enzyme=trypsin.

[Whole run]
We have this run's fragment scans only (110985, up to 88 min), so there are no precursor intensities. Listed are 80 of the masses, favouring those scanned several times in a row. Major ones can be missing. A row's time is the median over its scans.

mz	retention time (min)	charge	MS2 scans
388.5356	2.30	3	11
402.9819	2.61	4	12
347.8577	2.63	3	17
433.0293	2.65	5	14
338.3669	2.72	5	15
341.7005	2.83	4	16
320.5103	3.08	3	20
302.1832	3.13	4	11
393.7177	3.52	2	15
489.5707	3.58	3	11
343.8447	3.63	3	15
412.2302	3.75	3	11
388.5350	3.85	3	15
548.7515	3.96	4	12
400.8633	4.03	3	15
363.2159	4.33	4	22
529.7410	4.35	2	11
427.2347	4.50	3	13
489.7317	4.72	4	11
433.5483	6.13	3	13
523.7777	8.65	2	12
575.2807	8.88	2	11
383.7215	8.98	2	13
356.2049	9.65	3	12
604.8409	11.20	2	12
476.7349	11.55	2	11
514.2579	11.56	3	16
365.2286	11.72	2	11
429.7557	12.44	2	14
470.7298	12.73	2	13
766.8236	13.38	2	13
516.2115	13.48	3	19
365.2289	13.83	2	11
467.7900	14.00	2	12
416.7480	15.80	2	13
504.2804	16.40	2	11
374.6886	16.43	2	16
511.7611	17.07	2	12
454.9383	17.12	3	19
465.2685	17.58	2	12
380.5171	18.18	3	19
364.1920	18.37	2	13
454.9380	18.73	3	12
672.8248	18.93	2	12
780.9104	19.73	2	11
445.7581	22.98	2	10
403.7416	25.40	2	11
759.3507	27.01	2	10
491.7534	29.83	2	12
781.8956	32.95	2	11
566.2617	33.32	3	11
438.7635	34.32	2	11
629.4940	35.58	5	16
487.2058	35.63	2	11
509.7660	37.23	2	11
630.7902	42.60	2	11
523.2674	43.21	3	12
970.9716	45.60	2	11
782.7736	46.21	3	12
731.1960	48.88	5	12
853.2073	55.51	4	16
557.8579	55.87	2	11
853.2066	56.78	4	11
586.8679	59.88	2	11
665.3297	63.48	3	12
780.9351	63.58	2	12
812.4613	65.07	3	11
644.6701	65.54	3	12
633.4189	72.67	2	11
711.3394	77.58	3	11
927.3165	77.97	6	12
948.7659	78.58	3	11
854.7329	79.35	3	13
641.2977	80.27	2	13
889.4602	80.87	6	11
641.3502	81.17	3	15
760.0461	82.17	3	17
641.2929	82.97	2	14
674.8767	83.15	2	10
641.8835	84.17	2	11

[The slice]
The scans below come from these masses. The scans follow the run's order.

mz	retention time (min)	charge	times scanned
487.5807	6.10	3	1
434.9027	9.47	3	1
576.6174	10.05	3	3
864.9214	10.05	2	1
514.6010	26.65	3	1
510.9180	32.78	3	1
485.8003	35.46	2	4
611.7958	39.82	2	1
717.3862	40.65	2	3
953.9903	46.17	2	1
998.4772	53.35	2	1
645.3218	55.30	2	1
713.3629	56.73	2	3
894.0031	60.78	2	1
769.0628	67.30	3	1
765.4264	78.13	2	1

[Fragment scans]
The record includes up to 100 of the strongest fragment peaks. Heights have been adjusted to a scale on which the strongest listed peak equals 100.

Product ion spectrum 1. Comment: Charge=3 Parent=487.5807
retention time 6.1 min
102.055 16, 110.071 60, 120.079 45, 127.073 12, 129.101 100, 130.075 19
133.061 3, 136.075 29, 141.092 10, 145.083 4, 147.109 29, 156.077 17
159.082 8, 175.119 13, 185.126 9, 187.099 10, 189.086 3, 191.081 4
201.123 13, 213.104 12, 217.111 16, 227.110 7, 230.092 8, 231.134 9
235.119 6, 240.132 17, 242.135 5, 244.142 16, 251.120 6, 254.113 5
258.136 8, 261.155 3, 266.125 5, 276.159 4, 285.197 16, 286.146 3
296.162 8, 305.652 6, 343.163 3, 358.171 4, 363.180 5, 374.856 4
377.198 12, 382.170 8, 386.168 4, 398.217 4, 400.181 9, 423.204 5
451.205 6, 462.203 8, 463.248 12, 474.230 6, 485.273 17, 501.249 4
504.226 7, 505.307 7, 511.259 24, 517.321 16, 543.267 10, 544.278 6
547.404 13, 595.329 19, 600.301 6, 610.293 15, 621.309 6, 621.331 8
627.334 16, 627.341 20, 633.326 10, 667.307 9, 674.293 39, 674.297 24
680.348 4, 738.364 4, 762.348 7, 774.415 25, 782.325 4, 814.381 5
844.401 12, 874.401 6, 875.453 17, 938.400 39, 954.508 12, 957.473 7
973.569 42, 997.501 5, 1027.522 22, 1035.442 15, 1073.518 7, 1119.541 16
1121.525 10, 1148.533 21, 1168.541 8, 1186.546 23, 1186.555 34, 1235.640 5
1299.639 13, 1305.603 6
Peptide: EKGGDPTFIHTEK isolated at M+2
Certainty: 0.80
Alternatives: something unlisted 0.20
Matched peaks: 102.055 a1, 110.071 imm H, 120.079 imm F, 129.101 y1-H2O, 240.132 b2-H2O, 276.159 y2, 343.163 b7++, 377.198 y3, 544.278 y9++, 627.341 y5, 667.307 b7-H2O, 774.415 y6, 814.381 b8-H2O, 875.453 y7, 954.508 y8-H2O

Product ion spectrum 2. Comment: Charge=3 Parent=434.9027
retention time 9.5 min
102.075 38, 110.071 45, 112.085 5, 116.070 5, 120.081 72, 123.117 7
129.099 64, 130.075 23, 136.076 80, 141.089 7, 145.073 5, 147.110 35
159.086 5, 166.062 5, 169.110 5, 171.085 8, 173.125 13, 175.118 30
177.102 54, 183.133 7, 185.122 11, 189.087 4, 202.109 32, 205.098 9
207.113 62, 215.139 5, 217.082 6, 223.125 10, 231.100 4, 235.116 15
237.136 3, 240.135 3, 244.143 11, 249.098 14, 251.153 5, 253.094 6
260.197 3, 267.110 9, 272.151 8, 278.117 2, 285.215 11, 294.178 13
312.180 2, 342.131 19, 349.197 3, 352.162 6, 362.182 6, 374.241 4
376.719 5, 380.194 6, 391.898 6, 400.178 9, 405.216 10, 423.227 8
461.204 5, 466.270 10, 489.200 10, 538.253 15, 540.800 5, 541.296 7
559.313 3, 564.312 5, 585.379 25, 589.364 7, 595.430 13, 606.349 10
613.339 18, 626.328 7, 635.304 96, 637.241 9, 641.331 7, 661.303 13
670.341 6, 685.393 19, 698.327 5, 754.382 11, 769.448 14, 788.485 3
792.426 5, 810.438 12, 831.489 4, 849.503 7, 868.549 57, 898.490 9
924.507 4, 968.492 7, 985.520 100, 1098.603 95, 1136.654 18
Peptide: GFISERPNNIR
Certainty: 0.95
Alternatives: none
Matched peaks: 120.081 imm F, 175.118 y1, 177.102 a2, 205.098 b2, 376.719 y6-NH3++, 405.216 b4, 540.800 y9-H2O++, 541.296 y9-NH3++, 613.339 y5, 769.448 y6, 898.490 y7, 968.492 y8-NH3, 985.520 y8, 1098.603 y9

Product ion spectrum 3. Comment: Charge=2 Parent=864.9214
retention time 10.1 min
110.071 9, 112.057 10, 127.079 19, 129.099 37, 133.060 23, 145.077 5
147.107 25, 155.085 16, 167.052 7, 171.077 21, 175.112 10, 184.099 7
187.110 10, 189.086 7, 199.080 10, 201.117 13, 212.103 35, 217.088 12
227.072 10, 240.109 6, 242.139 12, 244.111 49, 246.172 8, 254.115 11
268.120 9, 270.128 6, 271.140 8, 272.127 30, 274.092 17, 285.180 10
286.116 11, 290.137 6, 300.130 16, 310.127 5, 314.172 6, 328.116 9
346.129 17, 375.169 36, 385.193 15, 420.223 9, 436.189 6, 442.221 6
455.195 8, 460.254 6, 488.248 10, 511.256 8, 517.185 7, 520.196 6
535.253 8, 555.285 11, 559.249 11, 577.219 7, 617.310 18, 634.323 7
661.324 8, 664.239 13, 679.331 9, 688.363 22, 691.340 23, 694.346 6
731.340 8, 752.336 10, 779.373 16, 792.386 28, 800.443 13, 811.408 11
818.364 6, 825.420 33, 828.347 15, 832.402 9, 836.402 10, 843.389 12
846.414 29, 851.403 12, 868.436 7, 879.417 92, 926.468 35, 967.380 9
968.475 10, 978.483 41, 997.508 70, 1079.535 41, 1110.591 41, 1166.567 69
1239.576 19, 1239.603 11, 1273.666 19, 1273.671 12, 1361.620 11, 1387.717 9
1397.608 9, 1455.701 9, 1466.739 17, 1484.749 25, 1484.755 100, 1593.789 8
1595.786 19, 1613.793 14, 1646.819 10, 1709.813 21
Peptide: DQPNYIATHAGENAVK isolated at M+1
Certainty: 0.99
Alternatives: none
Matched peaks: 110.071 imm H, 455.195 b4, 688.363 y7, 694.346 y13++, 731.340 b6, 825.420 y8, 926.468 y9, 997.508 y10, 1110.591 y11, 1273.666 y12, 1387.717 y13, 1466.739 y14-H2O, 1484.749 y14, 1595.786 y15-NH3

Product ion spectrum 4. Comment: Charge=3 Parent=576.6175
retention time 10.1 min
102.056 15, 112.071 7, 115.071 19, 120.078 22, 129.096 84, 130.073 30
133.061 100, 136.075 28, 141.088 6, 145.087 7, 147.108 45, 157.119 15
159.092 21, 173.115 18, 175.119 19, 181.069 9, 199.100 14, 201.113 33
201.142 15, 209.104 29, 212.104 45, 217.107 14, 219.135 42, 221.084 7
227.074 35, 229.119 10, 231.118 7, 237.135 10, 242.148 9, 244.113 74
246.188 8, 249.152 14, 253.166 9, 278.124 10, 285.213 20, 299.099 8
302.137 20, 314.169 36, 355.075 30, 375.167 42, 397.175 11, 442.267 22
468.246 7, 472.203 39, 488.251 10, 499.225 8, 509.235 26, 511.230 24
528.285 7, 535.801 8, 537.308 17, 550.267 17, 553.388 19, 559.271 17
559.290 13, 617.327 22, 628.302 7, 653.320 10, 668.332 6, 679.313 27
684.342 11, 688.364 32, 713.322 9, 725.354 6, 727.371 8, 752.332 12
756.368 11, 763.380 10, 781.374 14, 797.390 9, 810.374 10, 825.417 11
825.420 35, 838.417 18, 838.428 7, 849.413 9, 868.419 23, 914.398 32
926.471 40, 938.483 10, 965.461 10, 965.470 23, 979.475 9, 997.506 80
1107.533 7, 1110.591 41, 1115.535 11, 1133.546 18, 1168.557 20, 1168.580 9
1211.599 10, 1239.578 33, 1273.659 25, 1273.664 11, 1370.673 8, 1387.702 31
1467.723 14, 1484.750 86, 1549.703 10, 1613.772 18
Peptide: DQPNYIATHAGENAVK
Certainty: 0.99
Alternatives: none
Matched peaks: 102.056 imm E, 136.075 imm Y, 375.167 PNY internal, 488.251 PNYI internal, 559.290 PNYIA internal, 617.327 y6, 688.364 y7, 713.322 b6-H2O, 825.420 y8, 926.471 y9, 997.506 y10, 1110.591 y11, 1273.659 y12, 1370.673 y13-NH3, 1387.702 y13, 1467.723 y14-NH3, 1484.750 y14

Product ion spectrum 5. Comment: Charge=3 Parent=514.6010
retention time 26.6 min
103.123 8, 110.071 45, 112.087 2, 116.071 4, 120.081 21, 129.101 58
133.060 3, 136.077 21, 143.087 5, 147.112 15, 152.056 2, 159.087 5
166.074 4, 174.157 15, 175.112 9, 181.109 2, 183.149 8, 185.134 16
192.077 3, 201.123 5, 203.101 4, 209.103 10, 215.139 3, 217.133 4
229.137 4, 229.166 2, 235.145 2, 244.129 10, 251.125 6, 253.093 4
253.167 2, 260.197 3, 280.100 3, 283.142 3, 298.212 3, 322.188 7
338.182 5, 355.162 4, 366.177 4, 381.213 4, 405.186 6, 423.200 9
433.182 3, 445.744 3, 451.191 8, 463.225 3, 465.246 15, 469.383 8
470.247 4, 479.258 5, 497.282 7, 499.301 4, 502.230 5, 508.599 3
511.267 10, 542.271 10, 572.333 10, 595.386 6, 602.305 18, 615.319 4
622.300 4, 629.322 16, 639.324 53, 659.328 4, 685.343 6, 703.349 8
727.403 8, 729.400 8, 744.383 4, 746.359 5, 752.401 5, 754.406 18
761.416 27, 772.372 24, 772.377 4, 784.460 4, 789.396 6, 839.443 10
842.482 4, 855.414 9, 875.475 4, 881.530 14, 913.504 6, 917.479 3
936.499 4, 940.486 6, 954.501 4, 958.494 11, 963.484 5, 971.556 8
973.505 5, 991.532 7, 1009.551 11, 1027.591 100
Peptide: HDIVHTSIPFGYR
Certainty: 0.99
Alternatives: none
Matched peaks: 110.071 imm H, 112.087 imm R-NH3, 120.081 imm F, 136.077 imm Y, 253.093 b2, 338.182 y2, 366.177 b3, 465.246 b4, 508.599 precursor-H2O+++, 542.271 y4, 602.305 b5, 622.300 y5-NH3, 639.324 y5, 685.343 b6-H2O, 703.349 b6, 752.401 y6, 772.372 b7-H2O, 839.443 y7, 940.486 y8

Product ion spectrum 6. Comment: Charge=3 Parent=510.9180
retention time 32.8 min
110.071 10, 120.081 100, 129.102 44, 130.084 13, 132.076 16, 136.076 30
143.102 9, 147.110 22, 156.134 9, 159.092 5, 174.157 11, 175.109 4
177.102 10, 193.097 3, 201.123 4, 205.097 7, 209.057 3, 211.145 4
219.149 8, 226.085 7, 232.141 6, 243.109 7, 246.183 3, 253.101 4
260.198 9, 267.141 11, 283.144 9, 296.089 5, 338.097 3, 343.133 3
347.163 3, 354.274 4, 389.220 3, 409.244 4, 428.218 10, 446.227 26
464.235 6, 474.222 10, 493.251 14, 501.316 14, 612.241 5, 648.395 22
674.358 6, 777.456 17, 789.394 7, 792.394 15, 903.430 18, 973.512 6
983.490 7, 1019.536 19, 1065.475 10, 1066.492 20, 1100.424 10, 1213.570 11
Peptide: LGFFYNDQHYVK
Certainty: 0.99
Alternatives: none
Matched peaks: 110.071 imm H, 120.081 imm F, 129.102 y1-H2O, 130.084 y1-NH3, 136.076 imm Y, 246.183 y2, 409.244 y3, 674.358 y5, 789.394 y6, 903.430 y7, 1066.492 y8, 1213.570 y9

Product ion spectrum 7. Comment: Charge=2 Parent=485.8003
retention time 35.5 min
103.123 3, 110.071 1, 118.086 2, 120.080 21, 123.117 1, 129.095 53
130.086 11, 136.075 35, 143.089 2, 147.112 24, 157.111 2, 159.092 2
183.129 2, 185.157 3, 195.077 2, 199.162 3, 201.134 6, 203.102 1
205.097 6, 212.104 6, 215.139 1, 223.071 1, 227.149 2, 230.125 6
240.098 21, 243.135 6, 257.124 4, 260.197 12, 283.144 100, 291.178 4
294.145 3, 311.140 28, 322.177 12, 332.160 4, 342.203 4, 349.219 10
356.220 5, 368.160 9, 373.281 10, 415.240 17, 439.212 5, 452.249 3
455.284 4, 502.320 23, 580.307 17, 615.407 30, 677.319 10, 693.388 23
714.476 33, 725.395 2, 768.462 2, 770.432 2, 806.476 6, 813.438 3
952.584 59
Peptide: QQVIELLK
Certainty: 0.99
Alternatives: none
Matched peaks: 130.086 y1-NH3, 147.112 y1, 240.098 b2-NH3, 257.124 b2, 260.197 y2, 342.203 VIE internal, 356.220 IEL internal, 373.281 y3, 452.249 b4-NH3, 455.284 VIEL internal, 502.320 y4, 580.307 b5-H2O, 615.407 y5, 693.388 b6-H2O, 714.476 y6, 806.476 b7-H2O

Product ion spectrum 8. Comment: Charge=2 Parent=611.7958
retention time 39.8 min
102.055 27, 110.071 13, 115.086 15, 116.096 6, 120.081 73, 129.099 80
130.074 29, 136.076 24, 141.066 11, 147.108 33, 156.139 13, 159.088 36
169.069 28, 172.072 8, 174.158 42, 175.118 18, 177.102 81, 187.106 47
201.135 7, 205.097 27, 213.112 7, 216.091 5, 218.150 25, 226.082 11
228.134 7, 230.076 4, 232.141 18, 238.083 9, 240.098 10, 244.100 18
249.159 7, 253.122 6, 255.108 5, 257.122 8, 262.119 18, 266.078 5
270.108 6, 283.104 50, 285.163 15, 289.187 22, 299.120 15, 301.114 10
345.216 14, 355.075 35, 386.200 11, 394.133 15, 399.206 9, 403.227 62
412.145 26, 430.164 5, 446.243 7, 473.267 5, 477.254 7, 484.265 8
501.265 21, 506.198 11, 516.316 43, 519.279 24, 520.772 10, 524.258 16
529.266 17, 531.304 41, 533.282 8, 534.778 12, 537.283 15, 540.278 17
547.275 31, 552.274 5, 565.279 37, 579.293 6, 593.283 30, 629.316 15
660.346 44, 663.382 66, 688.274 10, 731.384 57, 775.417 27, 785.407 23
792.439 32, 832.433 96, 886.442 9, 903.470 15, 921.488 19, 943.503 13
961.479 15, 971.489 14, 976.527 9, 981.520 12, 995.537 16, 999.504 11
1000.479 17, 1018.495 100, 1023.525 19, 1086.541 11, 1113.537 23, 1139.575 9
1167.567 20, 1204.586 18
Peptide: GFGETAEWLGR
Certainty: 0.99
Alternatives: none
Matched peaks: 102.055 imm E, 120.081 imm F, 175.118 y1, 177.102 a2, 205.097 b2, 232.141 y2, 262.119 b3, 531.304 y4, 660.346 y5, 731.384 y6, 832.433 y7, 961.479 y8, 1000.479 y9-H2O, 1018.495 y9

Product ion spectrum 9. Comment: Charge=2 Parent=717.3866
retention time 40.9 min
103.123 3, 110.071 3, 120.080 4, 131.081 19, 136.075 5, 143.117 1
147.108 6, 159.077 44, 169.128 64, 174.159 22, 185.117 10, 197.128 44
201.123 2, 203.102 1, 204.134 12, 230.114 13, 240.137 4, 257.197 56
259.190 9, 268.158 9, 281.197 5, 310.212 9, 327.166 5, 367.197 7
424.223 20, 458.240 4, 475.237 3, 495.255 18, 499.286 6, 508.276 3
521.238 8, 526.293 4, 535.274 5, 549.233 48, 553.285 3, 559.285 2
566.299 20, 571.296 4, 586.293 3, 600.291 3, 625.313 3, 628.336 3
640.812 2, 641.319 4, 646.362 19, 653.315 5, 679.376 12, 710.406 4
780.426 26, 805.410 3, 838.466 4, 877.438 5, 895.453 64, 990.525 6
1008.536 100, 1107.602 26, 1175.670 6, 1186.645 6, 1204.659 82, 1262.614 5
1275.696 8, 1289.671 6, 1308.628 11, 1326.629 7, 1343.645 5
Peptide: SAAPVIDTLAAGYGK
Certainty: 0.99
Alternatives: none
Matched peaks: 131.081 a2, 136.075 imm Y, 159.077 b2, 197.128 PV internal, 204.134 y2, 230.114 b3, 310.212 PVI internal, 327.166 b4, 367.197 y3, 424.223 y4, 495.255 y5, 566.299 y6, 679.376 y7, 780.426 y8, 877.438 y9-H2O, 895.453 y9, 990.525 y10-H2O, 1008.536 y10, 1107.602 y11, 1186.645 y12-H2O, 1204.659 y12, 1275.696 y13

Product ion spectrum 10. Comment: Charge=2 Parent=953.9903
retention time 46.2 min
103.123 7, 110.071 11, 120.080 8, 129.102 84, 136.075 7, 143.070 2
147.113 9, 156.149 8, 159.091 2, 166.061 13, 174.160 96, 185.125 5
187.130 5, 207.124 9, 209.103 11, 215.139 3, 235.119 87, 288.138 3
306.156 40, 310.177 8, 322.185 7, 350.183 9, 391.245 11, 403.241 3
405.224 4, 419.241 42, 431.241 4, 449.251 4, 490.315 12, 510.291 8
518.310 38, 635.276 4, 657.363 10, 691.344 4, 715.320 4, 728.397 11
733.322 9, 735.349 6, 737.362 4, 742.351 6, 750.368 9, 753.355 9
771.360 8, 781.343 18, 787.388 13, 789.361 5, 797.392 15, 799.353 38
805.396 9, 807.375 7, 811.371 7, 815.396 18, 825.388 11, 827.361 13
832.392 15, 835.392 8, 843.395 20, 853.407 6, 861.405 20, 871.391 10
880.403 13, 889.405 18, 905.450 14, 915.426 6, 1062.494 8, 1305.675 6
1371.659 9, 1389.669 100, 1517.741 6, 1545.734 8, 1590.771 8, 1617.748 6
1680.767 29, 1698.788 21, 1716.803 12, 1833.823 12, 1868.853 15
Peptide: PHAIVPSNTDFAFSLYK
Certainty: 0.99
Alternatives: none
Matched peaks: 110.071 imm H, 120.080 imm F, 129.102 y1-H2O, 136.075 imm Y, 147.113 y1, 207.124 a2, 235.119 b2, 306.156 b3, 310.177 y2, 322.185 HAI internal, 391.245 a4, 419.241 b4, 490.315 a5, 510.291 y4, 518.310 b5, 657.363 y5, 728.397 y6, 905.450 y16++, 1371.659 y12-H2O, 1389.669 y12

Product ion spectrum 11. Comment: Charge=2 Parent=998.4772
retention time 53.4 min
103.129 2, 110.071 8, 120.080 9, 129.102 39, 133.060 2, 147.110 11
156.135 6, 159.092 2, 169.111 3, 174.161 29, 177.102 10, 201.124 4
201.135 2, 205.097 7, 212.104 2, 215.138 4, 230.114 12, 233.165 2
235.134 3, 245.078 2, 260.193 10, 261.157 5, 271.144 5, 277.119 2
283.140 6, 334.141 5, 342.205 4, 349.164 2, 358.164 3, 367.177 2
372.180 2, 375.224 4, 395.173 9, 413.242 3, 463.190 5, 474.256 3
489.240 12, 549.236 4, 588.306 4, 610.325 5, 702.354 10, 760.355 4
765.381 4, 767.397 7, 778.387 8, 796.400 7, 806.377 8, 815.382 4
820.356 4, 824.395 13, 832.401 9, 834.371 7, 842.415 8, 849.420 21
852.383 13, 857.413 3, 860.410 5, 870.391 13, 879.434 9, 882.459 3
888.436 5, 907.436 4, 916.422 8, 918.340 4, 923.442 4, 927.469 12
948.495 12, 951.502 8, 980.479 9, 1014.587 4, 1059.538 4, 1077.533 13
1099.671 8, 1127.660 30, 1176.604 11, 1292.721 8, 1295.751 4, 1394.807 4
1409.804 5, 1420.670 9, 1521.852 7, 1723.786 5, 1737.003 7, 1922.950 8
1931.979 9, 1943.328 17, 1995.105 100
Peptide: GFEELDEVEVFNVNNNK
Certainty: 0.90
Alternatives: none
Matched peaks: 120.080 imm F, 129.102 y1-H2O, 177.102 a2, 205.097 b2, 261.157 y2, 334.141 b3, 463.190 b4, 489.240 y4, 588.306 y5, 702.354 y6, 832.401 y7-NH3, 849.420 y7, 948.495 y8, 1059.538 y9-H2O, 1077.533 y9, 1176.604 y10, 1420.670 y12

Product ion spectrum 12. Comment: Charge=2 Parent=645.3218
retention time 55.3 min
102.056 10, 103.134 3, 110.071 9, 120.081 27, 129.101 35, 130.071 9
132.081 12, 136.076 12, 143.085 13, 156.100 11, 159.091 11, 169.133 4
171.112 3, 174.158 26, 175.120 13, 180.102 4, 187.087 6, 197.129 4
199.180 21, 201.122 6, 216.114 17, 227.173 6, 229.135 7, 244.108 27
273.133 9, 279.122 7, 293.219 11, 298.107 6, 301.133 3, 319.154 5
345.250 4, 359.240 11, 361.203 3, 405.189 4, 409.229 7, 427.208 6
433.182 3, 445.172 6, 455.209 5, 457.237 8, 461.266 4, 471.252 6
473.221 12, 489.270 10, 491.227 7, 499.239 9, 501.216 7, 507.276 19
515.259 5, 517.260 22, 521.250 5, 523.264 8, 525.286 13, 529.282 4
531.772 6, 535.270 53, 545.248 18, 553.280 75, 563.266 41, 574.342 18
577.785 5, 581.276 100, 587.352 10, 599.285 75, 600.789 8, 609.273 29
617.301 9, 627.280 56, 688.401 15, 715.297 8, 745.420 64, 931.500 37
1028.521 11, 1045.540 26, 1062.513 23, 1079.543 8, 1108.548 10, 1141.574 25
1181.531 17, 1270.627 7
Peptide: GWNWGTLDLAR isolated at M+1
Certainty: 0.90
Alternatives: none
Matched peaks: 159.091 imm W, 175.120 y1, 216.114 a2, 244.108 b2, 359.240 y3, 457.237 y4-NH3, 587.352 y5, 688.401 y6, 745.420 y7, 931.500 y8, 1028.521 y9-NH3, 1045.540 y9

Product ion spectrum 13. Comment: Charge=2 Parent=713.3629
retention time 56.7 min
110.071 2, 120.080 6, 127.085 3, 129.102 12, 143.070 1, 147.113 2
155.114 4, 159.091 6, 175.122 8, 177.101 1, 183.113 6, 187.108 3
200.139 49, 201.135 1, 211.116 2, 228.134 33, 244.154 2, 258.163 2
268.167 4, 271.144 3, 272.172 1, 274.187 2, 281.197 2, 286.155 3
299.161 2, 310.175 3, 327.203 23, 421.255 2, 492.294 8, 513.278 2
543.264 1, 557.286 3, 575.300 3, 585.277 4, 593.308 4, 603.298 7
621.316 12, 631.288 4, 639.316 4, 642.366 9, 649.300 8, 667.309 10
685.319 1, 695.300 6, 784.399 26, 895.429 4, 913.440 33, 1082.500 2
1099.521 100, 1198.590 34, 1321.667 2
Peptide: NLVWEYEAFVR
Certainty: 0.99
Alternatives: none
Matched peaks: 120.080 imm F, 159.091 imm W, 175.122 y1, 200.139 a2, 228.134 b2, 274.187 y2, 286.155 VW internal, 310.175 b3-NH3, 327.203 b3, 421.255 y3, 492.294 y4, 513.278 b4, 784.399 y6, 895.429 y7-H2O, 913.440 y7, 1082.500 y8-NH3, 1099.521 y8, 1198.590 y9

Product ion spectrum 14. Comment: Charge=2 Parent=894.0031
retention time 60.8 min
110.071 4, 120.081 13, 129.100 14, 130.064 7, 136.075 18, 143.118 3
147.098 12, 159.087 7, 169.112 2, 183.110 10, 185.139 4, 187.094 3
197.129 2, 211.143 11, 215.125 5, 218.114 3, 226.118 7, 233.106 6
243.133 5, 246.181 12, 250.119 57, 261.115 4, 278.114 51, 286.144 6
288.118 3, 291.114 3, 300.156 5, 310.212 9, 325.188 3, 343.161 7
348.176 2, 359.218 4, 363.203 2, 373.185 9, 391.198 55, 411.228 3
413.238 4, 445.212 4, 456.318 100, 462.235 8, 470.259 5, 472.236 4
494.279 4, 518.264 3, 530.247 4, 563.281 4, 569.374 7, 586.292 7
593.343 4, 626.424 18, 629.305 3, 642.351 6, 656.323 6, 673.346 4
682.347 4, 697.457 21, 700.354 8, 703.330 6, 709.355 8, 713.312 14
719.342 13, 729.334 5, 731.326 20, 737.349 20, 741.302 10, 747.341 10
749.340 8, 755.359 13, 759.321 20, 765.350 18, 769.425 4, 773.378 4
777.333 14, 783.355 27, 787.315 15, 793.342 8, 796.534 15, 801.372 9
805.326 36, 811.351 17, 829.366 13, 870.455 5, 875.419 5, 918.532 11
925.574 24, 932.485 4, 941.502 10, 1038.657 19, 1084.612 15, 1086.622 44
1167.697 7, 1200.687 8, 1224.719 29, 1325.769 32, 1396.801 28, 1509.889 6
Peptide: NYLATGEIEVAGIPLVK
Certainty: 0.99
Alternatives: none
Matched peaks: 136.075 imm Y, 211.143 IP internal, 243.133 EI internal, 246.181 y2, 250.119 a2, 278.114 b2, 288.118 TGE internal, 300.156 GEI internal, 310.212 PLV internal, 363.203 a3, 373.185 b3-H2O, 391.198 b3, 413.238 IEVA internal, 445.212 b4-NH3, 456.318 y4, 462.235 b4, 563.281 b5, 626.424 y6, 697.457 y7, 749.340 b7, 796.534 y8, 925.574 y9, 1038.657 y10, 1167.697 y11, 1224.719 y12, 1325.769 y13, 1396.801 y14, 1509.889 y15

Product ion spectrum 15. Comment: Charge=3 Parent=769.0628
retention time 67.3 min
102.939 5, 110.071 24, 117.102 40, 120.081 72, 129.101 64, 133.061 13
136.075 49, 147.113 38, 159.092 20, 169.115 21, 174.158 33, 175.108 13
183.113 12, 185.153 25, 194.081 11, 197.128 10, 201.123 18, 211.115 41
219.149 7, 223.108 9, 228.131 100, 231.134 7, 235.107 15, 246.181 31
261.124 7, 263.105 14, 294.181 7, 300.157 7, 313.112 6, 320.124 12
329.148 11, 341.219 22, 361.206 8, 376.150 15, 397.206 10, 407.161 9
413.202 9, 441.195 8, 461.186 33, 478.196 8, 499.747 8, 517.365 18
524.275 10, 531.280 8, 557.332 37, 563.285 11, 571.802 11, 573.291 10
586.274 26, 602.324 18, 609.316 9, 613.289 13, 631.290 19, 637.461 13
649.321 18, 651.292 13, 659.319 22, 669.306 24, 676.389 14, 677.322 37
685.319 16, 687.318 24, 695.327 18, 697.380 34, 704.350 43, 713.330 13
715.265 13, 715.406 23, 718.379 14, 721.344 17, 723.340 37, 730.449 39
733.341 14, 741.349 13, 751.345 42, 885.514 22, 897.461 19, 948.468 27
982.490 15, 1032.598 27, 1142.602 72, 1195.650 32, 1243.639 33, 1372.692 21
Peptide: VQLSGFDALETPFGHFPVDVK isolated at M+2
Certainty: 0.90
Alternatives: none
Matched peaks: 110.071 imm H, 120.081 imm F, 129.101 y1-H2O, 147.113 y1, 228.131 b2, 246.181 y2, 300.157 DAL internal, 320.124 GFD internal, 341.219 b3, 361.206 y3, 557.332 y5, 563.285 y10-NH3++, 571.802 y10++, 586.274 PFGHF internal, 1142.602 y10, 1243.639 y11, 1372.692 y12

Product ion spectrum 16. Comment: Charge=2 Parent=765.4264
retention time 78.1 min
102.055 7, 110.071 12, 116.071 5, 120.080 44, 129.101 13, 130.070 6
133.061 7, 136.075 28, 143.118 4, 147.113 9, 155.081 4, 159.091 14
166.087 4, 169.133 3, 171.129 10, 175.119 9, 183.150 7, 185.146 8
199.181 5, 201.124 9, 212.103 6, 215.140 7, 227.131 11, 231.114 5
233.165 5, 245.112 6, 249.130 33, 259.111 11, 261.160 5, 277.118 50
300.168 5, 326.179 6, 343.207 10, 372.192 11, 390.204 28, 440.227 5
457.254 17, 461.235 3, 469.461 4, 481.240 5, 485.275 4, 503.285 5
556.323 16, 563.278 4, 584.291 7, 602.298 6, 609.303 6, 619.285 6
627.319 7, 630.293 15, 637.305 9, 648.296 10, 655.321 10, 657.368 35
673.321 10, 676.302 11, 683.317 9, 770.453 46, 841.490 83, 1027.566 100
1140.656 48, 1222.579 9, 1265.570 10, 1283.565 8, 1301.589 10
Peptide: EFILWALTVNPAR
Certainty: 0.99
Alternatives: none
Matched peaks: 102.055 a1, 120.080 imm F, 159.091 imm W, 175.119 y1, 201.124 TV internal, 212.103 NP internal, 215.140 LT internal, 233.165 FI-CO internal, 259.111 b2-H2O, 261.160 FI internal, 277.118 b2, 326.179 y3-NH3, 343.207 y3, 372.192 b3-H2O, 390.204 b3, 440.227 y4-NH3, 457.254 y4, 485.275 b4-H2O, 503.285 b4, 556.323 y5, 657.368 y6, 770.453 y7, 841.490 y8, 1027.566 y9, 1140.656 y10

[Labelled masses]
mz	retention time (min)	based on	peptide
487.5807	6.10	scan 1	EKGGDPTFIHTEK isolated at M+2 (uncertain)
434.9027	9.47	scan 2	GFISERPNNIR
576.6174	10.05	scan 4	DQPNYIATHAGENAVK
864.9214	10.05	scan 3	DQPNYIATHAGENAVK isolated at M+1
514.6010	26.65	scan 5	HDIVHTSIPFGYR
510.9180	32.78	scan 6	LGFFYNDQHYVK
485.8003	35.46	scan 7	QQVIELLK
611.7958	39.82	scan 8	GFGETAEWLGR
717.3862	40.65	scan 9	SAAPVIDTLAAGYGK
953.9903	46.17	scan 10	PHAIVPSNTDFAFSLYK
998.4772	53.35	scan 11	GFEELDEVEVFNVNNNK
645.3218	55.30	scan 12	GWNWGTLDLAR isolated at M+1
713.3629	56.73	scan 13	NLVWEYEAFVR
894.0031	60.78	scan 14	NYLATGEIEVAGIPLVK
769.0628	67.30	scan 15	VQLSGFDALETPFGHFPVDVK isolated at M+2
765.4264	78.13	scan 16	EFILWALTVNPAR